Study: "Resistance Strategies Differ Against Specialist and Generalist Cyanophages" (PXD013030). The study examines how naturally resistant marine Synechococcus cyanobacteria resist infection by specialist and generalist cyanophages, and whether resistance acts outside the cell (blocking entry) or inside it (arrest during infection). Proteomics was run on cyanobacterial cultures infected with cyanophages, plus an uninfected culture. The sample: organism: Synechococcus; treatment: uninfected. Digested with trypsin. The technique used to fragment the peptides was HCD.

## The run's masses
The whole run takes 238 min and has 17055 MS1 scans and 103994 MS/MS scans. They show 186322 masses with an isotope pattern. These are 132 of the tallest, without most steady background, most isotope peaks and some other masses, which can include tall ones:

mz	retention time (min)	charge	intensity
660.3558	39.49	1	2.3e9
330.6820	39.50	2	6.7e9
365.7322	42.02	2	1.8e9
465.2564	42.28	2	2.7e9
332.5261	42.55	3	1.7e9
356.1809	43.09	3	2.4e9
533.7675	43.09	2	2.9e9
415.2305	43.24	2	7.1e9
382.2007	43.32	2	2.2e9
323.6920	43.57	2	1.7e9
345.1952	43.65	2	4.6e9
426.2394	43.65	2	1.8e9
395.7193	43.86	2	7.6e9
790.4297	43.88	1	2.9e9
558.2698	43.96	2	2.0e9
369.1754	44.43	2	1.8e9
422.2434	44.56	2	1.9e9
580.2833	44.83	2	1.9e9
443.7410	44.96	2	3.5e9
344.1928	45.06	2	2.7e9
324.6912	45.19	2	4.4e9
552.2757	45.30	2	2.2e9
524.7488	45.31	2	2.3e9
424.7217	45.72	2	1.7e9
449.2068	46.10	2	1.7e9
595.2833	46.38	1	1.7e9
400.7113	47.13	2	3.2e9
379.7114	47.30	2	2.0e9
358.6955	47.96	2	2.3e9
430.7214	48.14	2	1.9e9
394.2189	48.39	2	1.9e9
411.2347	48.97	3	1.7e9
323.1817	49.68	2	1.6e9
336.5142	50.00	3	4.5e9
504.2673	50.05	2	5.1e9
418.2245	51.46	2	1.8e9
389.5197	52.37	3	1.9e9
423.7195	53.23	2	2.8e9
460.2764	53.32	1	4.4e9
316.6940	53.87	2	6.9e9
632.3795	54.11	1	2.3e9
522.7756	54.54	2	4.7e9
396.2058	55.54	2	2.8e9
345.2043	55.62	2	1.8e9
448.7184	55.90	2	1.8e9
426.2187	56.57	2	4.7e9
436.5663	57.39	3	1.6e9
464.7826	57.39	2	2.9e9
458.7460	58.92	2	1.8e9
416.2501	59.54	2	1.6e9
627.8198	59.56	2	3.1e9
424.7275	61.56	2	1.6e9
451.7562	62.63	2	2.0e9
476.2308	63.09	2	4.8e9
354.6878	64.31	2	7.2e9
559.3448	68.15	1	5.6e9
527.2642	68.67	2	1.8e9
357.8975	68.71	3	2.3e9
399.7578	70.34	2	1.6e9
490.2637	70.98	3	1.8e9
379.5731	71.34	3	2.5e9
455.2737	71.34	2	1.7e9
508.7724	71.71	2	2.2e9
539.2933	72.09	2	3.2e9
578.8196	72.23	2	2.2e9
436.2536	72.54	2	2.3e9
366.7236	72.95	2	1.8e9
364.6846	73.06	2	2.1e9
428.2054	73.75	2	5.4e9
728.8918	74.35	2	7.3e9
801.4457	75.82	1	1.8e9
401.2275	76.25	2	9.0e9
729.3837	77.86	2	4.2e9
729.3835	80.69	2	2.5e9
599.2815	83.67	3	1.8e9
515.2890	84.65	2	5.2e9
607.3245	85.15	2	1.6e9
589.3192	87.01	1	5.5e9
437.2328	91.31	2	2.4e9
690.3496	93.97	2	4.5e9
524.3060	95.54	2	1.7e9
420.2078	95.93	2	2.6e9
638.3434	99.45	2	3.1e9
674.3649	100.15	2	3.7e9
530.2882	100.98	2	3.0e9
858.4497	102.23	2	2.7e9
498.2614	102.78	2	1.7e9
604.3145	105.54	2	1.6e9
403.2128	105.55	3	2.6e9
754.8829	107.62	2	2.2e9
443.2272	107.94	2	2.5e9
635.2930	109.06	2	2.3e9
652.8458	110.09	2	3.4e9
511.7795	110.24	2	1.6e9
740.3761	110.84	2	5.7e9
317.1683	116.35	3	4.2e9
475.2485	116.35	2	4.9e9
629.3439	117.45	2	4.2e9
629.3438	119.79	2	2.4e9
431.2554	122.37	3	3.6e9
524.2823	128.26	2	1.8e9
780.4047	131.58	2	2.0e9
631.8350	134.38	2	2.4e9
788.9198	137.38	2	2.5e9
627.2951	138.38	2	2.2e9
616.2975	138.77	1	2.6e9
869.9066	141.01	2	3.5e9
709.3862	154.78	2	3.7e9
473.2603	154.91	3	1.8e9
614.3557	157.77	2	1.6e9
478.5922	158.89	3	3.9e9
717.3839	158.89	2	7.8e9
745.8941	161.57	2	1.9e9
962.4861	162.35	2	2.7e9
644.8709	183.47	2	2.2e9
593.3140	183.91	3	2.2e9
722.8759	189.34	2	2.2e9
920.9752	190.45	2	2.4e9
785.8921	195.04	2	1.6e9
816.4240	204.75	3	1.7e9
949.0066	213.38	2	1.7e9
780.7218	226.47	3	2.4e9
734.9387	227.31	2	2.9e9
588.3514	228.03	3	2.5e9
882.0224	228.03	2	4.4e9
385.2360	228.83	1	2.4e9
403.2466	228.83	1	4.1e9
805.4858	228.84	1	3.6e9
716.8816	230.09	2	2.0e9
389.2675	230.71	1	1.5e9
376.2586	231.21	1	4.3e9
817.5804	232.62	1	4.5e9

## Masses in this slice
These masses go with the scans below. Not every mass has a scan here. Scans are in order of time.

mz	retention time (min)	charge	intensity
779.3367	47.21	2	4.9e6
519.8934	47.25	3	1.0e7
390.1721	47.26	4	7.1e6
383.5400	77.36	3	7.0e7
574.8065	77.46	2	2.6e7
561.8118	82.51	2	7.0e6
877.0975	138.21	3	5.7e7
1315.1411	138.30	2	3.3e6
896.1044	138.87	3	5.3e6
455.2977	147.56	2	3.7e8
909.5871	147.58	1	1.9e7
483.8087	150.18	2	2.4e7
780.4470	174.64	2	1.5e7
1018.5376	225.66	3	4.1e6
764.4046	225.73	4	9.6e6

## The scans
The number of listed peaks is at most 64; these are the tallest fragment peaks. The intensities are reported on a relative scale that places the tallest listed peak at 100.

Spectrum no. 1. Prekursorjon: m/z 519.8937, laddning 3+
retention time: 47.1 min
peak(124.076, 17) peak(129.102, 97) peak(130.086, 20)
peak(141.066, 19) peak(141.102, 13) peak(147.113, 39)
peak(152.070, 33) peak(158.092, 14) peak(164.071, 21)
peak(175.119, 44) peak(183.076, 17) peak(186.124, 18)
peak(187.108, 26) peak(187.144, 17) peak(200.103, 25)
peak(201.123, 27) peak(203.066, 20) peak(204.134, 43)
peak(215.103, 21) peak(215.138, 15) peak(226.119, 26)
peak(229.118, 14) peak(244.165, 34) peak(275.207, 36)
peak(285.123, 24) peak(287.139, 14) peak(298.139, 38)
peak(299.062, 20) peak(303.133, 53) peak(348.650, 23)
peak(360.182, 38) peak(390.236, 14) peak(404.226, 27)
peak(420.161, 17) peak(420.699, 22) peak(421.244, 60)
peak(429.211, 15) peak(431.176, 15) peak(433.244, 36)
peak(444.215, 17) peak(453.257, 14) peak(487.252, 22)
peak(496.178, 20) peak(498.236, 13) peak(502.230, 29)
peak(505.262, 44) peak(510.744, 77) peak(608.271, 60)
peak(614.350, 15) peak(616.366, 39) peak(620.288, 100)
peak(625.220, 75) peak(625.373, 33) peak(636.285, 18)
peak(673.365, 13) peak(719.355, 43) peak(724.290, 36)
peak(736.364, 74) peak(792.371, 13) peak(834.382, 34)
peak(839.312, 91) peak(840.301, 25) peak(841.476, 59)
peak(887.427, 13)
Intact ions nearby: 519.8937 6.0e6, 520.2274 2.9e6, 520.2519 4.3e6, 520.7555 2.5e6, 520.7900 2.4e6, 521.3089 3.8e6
Labelled peaks: 147.113 is y(1) +K; 275.207 is y(2) +K; 390.236 is y(3) +D; 505.262 is y(4) +D; 620.288 is y(5) +D; 719.355 is y(6) +V; 360.182 is y(6)²⁺; 834.382 is y(7) +D; 496.178 is b(5); 625.220 is b(6) +E; 724.290 is b(7) +V; 839.312 is b(8) +D; 420.161 is b(8)²⁺; 129.102 is y(1)-H2O; 130.086 is y(1)-NH3; 187.108 is y(3)-NH3²⁺; 487.252 is y(4)-H2O
Top hit: DGDHAEVDVDDDKK
Probability correct: 0.99

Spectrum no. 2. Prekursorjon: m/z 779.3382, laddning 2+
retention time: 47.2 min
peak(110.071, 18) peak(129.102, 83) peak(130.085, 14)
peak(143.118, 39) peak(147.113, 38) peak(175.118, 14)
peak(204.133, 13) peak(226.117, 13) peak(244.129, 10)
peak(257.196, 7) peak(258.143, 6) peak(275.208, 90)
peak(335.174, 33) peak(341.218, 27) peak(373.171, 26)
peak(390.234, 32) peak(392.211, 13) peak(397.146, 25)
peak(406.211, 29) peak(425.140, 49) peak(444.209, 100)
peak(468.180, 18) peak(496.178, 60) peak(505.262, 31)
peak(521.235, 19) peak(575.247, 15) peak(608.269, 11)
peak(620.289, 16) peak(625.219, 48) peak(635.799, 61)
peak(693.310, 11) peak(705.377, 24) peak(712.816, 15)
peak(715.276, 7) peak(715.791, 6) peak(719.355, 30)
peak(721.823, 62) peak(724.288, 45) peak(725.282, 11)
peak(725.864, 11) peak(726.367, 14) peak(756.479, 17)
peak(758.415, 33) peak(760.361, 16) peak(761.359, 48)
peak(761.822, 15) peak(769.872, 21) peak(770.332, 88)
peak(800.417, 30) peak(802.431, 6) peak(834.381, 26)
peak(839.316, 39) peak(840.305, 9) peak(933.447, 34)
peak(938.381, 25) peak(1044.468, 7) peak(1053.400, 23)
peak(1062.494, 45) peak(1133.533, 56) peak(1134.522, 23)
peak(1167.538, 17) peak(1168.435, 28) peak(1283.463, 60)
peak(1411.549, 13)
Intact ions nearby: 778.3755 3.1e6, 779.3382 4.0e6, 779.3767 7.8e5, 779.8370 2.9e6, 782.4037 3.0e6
The same neutral mass as scan 1, at another charge and at about the same time. The peaks in common include scan 1's b(8), y(1), y(2), y(3), y(4), y(5), y(6) and y(7).
Labelled peaks: 147.113 is y(1) +K; 275.208 is y(2) +K; 390.234 is y(3) +D; 505.262 is y(4) +D; 620.289 is y(5) +D; 719.355 is y(6) +V; 834.381 is y(7) +D; 933.447 is y(8) +V; 1062.494 is y(9) +E; 1133.533 is y(10) +A; 635.799 is y(11)²⁺ +H; 693.310 is y(12)²⁺ +D; 721.823 is y(13)²⁺ +G; 425.140 is b(4); 496.178 is b(5) +A; 625.219 is b(6) +E; 724.288 is b(7) +V; 839.316 is b(8) +D; 938.381 is b(9) +V; 1053.400 is b(10) +D; 1168.435 is b(11) +D; 1283.463 is b(12) +D; 1411.549 is b(13) +K; 129.102 is y(1)-H2O; 130.085 is y(1)-NH3; 257.196 is y(2)-H2O; 712.816 is y(13)-H2O²⁺; 397.146 is a(4); 468.180 is a(5); 770.332 is p-H2O²⁺; 244.129 is internal DK; 110.071 is immonium H
Top hit: DGDHAEVDVDDDKK
Probability correct: 0.99

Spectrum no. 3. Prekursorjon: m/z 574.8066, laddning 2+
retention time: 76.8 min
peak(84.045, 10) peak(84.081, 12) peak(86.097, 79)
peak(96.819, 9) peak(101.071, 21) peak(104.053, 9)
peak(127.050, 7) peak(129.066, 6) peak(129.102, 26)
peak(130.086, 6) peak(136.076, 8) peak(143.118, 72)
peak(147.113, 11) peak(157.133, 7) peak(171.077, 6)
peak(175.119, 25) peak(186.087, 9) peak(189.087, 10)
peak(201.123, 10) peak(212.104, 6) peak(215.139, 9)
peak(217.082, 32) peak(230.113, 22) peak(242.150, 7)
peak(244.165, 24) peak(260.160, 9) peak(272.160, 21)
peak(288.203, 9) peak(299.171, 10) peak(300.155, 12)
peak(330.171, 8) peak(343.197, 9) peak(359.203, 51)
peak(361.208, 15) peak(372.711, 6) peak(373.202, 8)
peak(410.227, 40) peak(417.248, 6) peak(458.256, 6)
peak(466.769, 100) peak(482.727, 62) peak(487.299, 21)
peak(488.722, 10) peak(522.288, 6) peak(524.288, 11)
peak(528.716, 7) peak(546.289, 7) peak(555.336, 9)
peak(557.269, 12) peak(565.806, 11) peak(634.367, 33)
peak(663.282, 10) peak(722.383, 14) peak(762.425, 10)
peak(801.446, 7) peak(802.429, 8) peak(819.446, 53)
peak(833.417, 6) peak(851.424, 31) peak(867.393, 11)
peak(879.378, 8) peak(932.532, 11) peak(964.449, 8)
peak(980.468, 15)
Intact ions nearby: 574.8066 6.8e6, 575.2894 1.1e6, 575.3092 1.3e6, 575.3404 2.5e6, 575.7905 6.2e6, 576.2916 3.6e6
Labelled peaks: 175.119 is y(1) +R; 359.203 is y(3) +PS; 487.299 is y(4) +K; 634.367 is y(5) +F; 762.425 is y(6) +Q; 819.446 is y(7) +G; 410.227 is y(7)²⁺; 932.532 is y(8) +I; 466.769 is y(8)²⁺; 524.288 is y(9)²⁺ +D; 217.082 is b(2) +TD; 372.711 is y(6)-H2O²⁺; 373.202 is y(6)-NH3²⁺; 458.256 is y(8)-NH3²⁺; 189.087 is a(2); 565.806 is p-H2O²⁺; 186.087 is internal GQ; 299.171 is internal IGQ; 84.045 is immonium Q-NH3; 84.081 is immonium K-NH3; 86.097 is immonium L/I; 101.071 is immonium Q
Top hit: TDIGQFKPSR
Probability correct: 0.99

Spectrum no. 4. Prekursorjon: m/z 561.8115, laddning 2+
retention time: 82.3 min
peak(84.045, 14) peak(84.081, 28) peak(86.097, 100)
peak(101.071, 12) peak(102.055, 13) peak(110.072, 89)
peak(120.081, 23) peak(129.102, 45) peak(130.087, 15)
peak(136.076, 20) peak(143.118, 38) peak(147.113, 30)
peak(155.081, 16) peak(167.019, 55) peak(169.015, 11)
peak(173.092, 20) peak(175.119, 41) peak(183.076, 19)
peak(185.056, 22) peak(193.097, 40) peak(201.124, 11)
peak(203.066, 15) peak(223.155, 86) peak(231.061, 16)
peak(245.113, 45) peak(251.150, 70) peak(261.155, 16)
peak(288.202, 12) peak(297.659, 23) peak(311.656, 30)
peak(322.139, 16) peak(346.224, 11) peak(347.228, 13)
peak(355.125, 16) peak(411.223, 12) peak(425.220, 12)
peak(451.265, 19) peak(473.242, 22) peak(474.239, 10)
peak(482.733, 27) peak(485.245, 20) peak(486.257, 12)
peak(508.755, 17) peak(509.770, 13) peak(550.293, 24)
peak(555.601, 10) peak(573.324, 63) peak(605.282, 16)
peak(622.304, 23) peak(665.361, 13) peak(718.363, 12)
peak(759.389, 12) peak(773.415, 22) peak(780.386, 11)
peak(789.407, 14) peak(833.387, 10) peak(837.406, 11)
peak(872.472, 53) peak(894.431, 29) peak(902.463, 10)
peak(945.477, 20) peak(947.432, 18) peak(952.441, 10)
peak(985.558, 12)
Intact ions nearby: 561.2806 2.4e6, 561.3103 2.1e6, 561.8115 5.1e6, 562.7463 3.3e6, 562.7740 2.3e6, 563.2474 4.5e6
Labelled peaks: 147.113 is y(1) +K; 347.228 is y(3) +SI; 573.324 is y(5) +PE; 759.389 is y(7) +AD; 872.472 is y(8) +L; 985.558 is y(9) +I; 251.150 is b(2) +HI; 550.293 is b(5) +LAD; 129.102 is y(1)-H2O; 130.087 is y(1)-NH3; 346.224 is b(3)-H2O; 223.155 is a(2); 84.045 is immonium E-H2O; 84.081 is immonium K-NH3; 86.097 is immonium L/I; 102.055 is immonium E; 110.072 is immonium H
Top hit: HILADPESIK
Probability correct: 0.99
Looks chimeric with: DDGGDDVYIR [z=2] - 175.119 is y(1); 231.061 is b(2); 288.202 is y(2); 451.265 is y(3); 665.361 is y(5); 780.386 is y(6); 837.406 is y(7); 894.431 is y(8)

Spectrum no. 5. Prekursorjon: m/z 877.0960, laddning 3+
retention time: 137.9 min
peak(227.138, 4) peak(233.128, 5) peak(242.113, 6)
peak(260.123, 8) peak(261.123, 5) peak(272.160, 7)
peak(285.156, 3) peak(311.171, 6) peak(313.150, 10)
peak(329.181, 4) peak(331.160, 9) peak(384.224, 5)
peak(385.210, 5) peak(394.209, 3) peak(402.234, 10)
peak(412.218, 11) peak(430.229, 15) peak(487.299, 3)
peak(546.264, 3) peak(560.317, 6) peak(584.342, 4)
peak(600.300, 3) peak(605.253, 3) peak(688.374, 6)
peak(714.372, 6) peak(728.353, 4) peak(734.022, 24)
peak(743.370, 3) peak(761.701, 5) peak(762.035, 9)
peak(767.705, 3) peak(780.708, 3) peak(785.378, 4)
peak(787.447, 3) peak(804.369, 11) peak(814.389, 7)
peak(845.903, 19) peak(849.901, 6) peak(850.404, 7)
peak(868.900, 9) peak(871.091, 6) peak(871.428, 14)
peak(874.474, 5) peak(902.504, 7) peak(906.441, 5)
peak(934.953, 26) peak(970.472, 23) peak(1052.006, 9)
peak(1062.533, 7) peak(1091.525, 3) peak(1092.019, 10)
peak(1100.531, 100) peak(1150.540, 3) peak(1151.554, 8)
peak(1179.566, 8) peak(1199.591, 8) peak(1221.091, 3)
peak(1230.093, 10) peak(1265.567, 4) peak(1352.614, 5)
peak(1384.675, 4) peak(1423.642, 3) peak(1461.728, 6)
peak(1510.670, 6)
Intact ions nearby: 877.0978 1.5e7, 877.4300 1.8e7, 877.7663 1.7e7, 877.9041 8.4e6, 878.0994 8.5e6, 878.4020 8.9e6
Labelled peaks: 487.299 is y(4); 902.504 is y(9); 1062.533 is y(10) +C[Carbamidomethyl]; 1199.591 is y(11) +H; 600.300 is y(11)²⁺; 1384.675 is y(13) +GQ; 728.353 is y(14)²⁺ +A; 785.378 is y(15)²⁺ +N; 849.901 is y(16)²⁺ +E; 906.441 is y(17)²⁺ +L; 934.953 is y(18)²⁺ +G; 970.472 is y(19)²⁺ +A; 1052.006 is y(20)²⁺ +Y; 1100.531 is y(21)²⁺ +P; 1179.566 is y(23)²⁺ +GT; 1230.093 is y(24)²⁺ +T; 272.160 is b(3) +AVT; 329.181 is b(4) +G; 430.229 is b(5) +T; 1091.525 is y(21)-H2O²⁺; 1092.019 is y(21)-NH3²⁺; 1221.091 is y(24)-H2O²⁺; 311.171 is b(4)-H2O; 412.218 is b(5)-H2O; 743.370 is b(8)-H2O; 402.234 is a(5); 871.091 is p-H2O³⁺; 871.428 is p-NH3³⁺; 233.128 is internal PY-CO; 242.113 is internal TGT-H2O; 260.123 is internal TGT; 261.123 is internal PY; 850.404 is y(16)²⁺+i
Top hit: AVTGTPYAGLENAGQHC[Carbamidomethyl]GTSAVQAIR
Probability correct: 0.99
Looks chimeric with: FPSASDM[Oxidation]ESVQGSIQR [z=2] - 560.317 is y(5); 605.253 is b(6); 688.374 is y(6); 874.474 is y(8); 1352.614 is y(12); 1423.642 is y(13); 1510.670 is y(14)

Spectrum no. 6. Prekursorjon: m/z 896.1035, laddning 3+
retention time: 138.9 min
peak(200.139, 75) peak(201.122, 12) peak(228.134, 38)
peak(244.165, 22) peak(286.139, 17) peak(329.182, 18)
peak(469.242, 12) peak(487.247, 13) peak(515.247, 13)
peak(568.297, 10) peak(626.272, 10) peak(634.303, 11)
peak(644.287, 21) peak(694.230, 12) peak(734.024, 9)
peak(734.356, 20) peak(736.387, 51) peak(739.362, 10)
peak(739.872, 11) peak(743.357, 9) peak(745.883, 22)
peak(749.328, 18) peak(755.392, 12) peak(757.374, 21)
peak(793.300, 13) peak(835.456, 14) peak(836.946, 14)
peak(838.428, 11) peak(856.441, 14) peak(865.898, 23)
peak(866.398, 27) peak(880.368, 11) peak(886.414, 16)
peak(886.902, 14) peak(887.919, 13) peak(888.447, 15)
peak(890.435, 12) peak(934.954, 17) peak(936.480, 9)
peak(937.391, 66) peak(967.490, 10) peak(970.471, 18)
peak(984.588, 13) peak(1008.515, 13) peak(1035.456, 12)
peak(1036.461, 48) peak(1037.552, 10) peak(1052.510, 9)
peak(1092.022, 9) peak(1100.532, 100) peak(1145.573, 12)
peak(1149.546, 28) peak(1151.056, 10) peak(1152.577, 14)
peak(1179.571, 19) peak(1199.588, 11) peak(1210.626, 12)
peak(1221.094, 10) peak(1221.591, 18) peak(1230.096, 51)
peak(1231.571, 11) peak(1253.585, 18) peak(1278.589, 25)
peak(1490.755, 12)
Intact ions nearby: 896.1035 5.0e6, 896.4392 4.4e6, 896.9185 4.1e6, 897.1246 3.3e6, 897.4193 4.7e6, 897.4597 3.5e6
Labelled peaks: 1199.588 is y(11); 934.954 is y(18)²⁺; 970.471 is y(19)²⁺ +A; 1100.532 is y(21)²⁺ +PY; 1151.056 is y(22)²⁺ +T; 1179.571 is y(23)²⁺ +G; 1230.096 is y(24)²⁺ +T; 228.134 is b(2) +[Carbamidomethyl]-AV; 329.182 is b(3) +T; 487.247 is b(5) +GT; 1092.022 is y(21)-NH3²⁺; 1221.094 is y(24)-H2O²⁺; 1221.591 is y(24)-NH3²⁺; 469.242 is b(5)-H2O; 200.139 is a(2); 890.435 is p-NH3³⁺
Top hit: [Carbamidomethyl]-AVTGTPYAGLENAGQHC[Carbamidomethyl]GTSAVQAIR
Probability correct: 0.30

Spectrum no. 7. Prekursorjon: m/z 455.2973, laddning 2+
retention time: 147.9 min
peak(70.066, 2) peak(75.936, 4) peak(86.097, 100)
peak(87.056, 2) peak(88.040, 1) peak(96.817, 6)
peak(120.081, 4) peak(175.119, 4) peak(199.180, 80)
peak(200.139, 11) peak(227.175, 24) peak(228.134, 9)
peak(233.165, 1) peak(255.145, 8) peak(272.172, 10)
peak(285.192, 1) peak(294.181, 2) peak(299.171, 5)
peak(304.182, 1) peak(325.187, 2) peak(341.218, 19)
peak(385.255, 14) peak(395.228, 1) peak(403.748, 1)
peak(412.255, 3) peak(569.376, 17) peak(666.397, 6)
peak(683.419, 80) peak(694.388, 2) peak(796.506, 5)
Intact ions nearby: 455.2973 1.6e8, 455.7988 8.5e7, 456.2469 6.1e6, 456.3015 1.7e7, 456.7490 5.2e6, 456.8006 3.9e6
Labelled peaks: 175.119 is y(1) +R; 272.172 is y(2) +P; 385.255 is y(3) +L; 569.376 is y(5) +LA; 285.192 is y(5)²⁺; 683.419 is y(6) +N; 796.506 is y(7) +I; 227.175 is b(2) +LI; 341.218 is b(3) +N; 255.145 is y(2)-NH3; 666.397 is y(6)-NH3; 199.180 is a(2); 200.139 is internal IN-CO; 228.134 is internal IN; 299.171 is internal NLA; 412.255 is internal INLA; 70.066 is immonium P; 86.097 is immonium L/I; 87.056 is immonium N
Top hit: LINLALPR
Probability correct: 0.98

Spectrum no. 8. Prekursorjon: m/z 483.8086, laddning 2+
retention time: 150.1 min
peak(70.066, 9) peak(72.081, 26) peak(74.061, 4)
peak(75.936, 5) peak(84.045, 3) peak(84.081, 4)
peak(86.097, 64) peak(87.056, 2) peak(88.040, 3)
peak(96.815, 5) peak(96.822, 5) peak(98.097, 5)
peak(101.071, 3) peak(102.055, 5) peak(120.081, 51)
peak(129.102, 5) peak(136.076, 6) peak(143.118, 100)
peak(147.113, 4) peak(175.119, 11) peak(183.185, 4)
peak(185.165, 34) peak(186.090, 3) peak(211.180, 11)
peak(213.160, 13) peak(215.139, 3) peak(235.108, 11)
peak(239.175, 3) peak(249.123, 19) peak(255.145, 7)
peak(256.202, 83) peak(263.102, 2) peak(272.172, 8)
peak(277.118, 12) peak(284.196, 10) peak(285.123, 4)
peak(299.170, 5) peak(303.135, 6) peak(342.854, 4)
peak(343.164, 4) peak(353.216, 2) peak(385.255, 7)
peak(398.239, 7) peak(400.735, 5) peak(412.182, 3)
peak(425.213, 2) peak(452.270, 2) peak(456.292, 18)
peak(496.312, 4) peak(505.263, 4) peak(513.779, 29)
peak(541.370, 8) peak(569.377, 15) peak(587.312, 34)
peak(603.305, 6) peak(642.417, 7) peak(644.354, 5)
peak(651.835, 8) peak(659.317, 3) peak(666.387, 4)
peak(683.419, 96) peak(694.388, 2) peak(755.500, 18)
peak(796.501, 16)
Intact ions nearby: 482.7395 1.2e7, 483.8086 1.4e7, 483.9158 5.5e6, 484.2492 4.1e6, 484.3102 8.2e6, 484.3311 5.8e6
Against scan 7, this peptide measures about 57.02 Da heavier. Recurring here: scan 7's y(1), y(2), y(3), y(5), y(6) and y(7). Moved by the same mass: that scan's b(2) to 284.196, b(3) to 398.239.
Labelled peaks: 175.119 is y(1) +R; 272.172 is y(2) +P; 385.255 is y(3) +L; 456.292 is y(4) +A; 569.377 is y(5) +L; 683.419 is y(6) +N; 796.501 is y(7) +I; 284.196 is b(2) +[Carbamidomethyl]-LI; 398.239 is b(3) +N; 255.145 is y(2)-NH3; 666.387 is y(6)-NH3; 143.118 is a(1); 256.202 is a(2); 299.170 is internal NLA; 70.066 is immonium P; 86.097 is immonium L/I; 87.056 is immonium N
Top hit: [Carbamidomethyl]-LINLALPR
Probability correct: 0.85

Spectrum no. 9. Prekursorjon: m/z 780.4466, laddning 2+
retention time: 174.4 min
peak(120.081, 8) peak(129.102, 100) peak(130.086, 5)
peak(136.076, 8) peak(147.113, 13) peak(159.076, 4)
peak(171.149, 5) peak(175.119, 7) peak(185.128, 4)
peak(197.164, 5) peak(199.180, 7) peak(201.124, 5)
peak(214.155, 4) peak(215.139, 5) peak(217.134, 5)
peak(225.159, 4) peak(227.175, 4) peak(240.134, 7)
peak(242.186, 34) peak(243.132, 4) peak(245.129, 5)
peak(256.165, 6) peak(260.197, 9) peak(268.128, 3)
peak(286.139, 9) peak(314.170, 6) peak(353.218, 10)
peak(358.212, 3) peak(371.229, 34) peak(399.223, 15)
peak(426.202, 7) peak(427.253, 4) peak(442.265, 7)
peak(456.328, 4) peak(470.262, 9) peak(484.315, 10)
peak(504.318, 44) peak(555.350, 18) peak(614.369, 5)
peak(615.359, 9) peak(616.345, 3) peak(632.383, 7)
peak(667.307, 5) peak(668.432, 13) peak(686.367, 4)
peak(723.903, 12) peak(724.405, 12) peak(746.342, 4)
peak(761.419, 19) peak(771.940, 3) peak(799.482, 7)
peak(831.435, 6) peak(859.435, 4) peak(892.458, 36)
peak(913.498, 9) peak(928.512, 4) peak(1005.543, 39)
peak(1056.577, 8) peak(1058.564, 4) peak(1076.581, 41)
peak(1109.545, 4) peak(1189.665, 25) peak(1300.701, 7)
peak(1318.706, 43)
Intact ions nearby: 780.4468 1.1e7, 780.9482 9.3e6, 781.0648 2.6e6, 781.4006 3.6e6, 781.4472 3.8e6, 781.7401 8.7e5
Labelled peaks: 147.113 is y(1) +K; 260.197 is y(2) +I; 504.318 is y(4) +PF; 761.419 is y(6) +EQ; 892.458 is y(7) +M; 1005.543 is y(8) +L; 1076.581 is y(9) +A; 1189.665 is y(10) +L; 1318.706 is y(11) +E; 723.903 is y(12)²⁺ +K; 242.186 is b(2) +LK; 371.229 is b(3) +E; 484.315 is b(4) +L; 555.350 is b(5) +A; 668.432 is b(6) +L; 799.482 is b(7) +M; 928.512 is b(8) +E; 1056.577 is b(9) +Q; 1300.701 is b(11) +PF; 129.102 is y(1)-H2O; 130.086 is y(1)-NH3; 1058.564 is y(9)-H2O; 225.159 is b(2)-NH3; 353.218 is b(3)-H2O; 771.940 is p-NH3²⁺; 185.128 is internal LA; 215.139 is internal EL-CO; 217.134 is internal PF-CO; 243.132 is internal EL; 245.129 is internal PF; 314.170 is internal ELA; 358.212 is internal PFI; 427.253 is internal ELAL; 442.265 is internal KELA; 120.081 is immonium F; 724.405 is y(12)²⁺+i
Top hit: LKELALMEQPFIK
Probability correct: 0.99

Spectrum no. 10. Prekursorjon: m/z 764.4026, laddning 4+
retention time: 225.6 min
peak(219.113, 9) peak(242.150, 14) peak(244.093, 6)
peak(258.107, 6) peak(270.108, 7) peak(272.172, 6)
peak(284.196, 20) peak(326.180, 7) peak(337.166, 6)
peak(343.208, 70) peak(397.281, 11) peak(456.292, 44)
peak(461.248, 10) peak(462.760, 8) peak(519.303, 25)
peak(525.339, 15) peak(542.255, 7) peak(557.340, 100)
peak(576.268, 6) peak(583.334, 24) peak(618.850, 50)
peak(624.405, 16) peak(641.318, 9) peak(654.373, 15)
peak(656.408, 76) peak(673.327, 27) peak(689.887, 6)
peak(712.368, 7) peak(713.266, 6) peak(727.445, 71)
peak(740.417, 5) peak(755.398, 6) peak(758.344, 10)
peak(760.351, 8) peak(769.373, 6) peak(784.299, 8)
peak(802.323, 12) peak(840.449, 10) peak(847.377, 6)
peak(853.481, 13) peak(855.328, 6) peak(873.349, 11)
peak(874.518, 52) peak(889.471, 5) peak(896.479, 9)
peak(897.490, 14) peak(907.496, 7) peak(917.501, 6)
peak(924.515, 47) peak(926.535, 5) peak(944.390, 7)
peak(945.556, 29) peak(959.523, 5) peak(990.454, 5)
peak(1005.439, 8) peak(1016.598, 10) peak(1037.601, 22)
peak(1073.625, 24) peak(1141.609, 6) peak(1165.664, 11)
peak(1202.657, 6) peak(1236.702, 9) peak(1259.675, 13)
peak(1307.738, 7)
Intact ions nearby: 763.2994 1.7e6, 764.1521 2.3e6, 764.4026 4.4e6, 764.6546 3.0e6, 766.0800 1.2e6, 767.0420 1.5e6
Labelled peaks: 343.208 is y(3) +PAR; 456.292 is y(4) +L; 557.340 is y(5) +T; 656.408 is y(6) +V; 727.445 is y(7) +A; 874.518 is y(8) +F; 945.556 is y(9) +A; 1016.598 is y(10) +A; 1073.625 is y(11) +G; 1202.657 is y(12) +E; 1259.675 is y(13) +G; 284.196 is b(3) +LAV; 397.281 is b(4) +L; 525.339 is b(5) +Q; 624.405 is b(6) +V; 853.481 is b(8) +ND; 924.515 is b(9) +A; 1037.601 is b(10) +L; 1165.664 is b(11) +Q; 1236.702 is b(12) +A; 1307.738 is b(13) +A; 326.180 is y(3)-NH3; 907.496 is b(9)-NH3; 219.113 is internal AF; 242.150 is internal LQ; 244.093 is internal GEG; 258.107 is internal AEG
Top hit: LAVLQVNDALQAAAEGTEGEGAAFAVTLPAR via the M+1 peak
Probability correct: 0.99

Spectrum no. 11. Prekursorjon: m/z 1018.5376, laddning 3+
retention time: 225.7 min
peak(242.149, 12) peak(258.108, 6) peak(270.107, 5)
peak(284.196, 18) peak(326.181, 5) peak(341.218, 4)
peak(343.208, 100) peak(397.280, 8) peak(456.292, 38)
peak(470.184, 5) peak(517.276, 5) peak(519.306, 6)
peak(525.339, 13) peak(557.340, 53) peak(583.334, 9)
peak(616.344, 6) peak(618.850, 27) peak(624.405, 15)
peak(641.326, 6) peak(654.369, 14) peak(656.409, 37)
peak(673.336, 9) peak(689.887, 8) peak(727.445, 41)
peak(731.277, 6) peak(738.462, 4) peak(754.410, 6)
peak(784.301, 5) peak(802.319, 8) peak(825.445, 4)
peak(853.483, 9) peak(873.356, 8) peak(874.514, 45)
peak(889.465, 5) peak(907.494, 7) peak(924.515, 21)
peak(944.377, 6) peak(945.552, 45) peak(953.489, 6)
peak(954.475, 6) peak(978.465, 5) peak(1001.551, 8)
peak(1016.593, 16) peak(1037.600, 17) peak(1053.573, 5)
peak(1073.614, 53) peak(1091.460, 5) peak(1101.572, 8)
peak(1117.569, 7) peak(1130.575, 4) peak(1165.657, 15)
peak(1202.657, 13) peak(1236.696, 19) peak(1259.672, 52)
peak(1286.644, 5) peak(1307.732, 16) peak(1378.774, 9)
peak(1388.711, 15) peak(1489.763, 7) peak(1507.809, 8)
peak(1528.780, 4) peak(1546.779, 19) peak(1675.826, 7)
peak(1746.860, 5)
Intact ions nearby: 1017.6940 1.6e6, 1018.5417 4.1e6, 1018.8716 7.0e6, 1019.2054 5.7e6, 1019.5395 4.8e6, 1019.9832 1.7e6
Labelled peaks: 343.208 is y(3) +PAR; 456.292 is y(4) +L; 557.340 is y(5) +T; 656.409 is y(6) +V; 727.445 is y(7) +A; 874.514 is y(8) +F; 945.552 is y(9) +A; 1016.593 is y(10) +A; 1073.614 is y(11) +G; 1202.657 is y(12) +E; 1259.672 is y(13) +G; 1388.711 is y(14) +E; 1489.763 is y(15) +T; 1546.779 is y(16) +G; 1675.826 is y(17) +E; 1746.860 is y(18) +A; 284.196 is b(3) +LAV; 397.280 is b(4) +L; 525.339 is b(5) +Q; 624.405 is b(6) +V; 853.483 is b(8) +ND; 924.515 is b(9) +A; 1037.600 is b(10) +L; 1165.657 is b(11) +Q; 1236.696 is b(12) +A; 1307.732 is b(13) +A; 1378.774 is b(14) +A; 1507.809 is b(15) +E; 326.181 is y(3)-NH3; 1528.780 is y(16)-H2O; 907.494 is b(9)-NH3; 242.149 is internal LQ; 258.108 is internal AEG; 341.218 is internal VLQ
Top hit: LAVLQVNDALQAAAEGTEGEGAAFAVTLPAR
Probability correct: 0.99

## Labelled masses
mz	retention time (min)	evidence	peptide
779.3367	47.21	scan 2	DGDHAEVDVDDDKK
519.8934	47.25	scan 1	DGDHAEVDVDDDKK
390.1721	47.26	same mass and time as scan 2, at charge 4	DGDHAEVDVDDDKK
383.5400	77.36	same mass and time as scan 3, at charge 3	TDIGQFKPSR
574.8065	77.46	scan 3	TDIGQFKPSR
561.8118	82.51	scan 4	HILADPESIK
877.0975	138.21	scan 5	AVTGTPYAGLENAGQHC[Carbamidomethyl]GTSAVQAIR
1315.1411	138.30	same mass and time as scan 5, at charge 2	AVTGTPYAGLENAGQHC[Carbamidomethyl]GTSAVQAIR
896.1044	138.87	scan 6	[Carbamidomethyl]-AVTGTPYAGLENAGQHC[Carbamidomethyl]GTSAVQAIR (only a guess)
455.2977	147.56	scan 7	LINLALPR
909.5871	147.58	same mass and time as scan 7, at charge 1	LINLALPR
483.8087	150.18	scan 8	[Carbamidomethyl]-LINLALPR
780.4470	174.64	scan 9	LKELALMEQPFIK
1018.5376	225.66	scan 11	LAVLQVNDALQAAAEGTEGEGAAFAVTLPAR
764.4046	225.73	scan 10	LAVLQVNDALQAAAEGTEGEGAAFAVTLPAR via the M+1 peak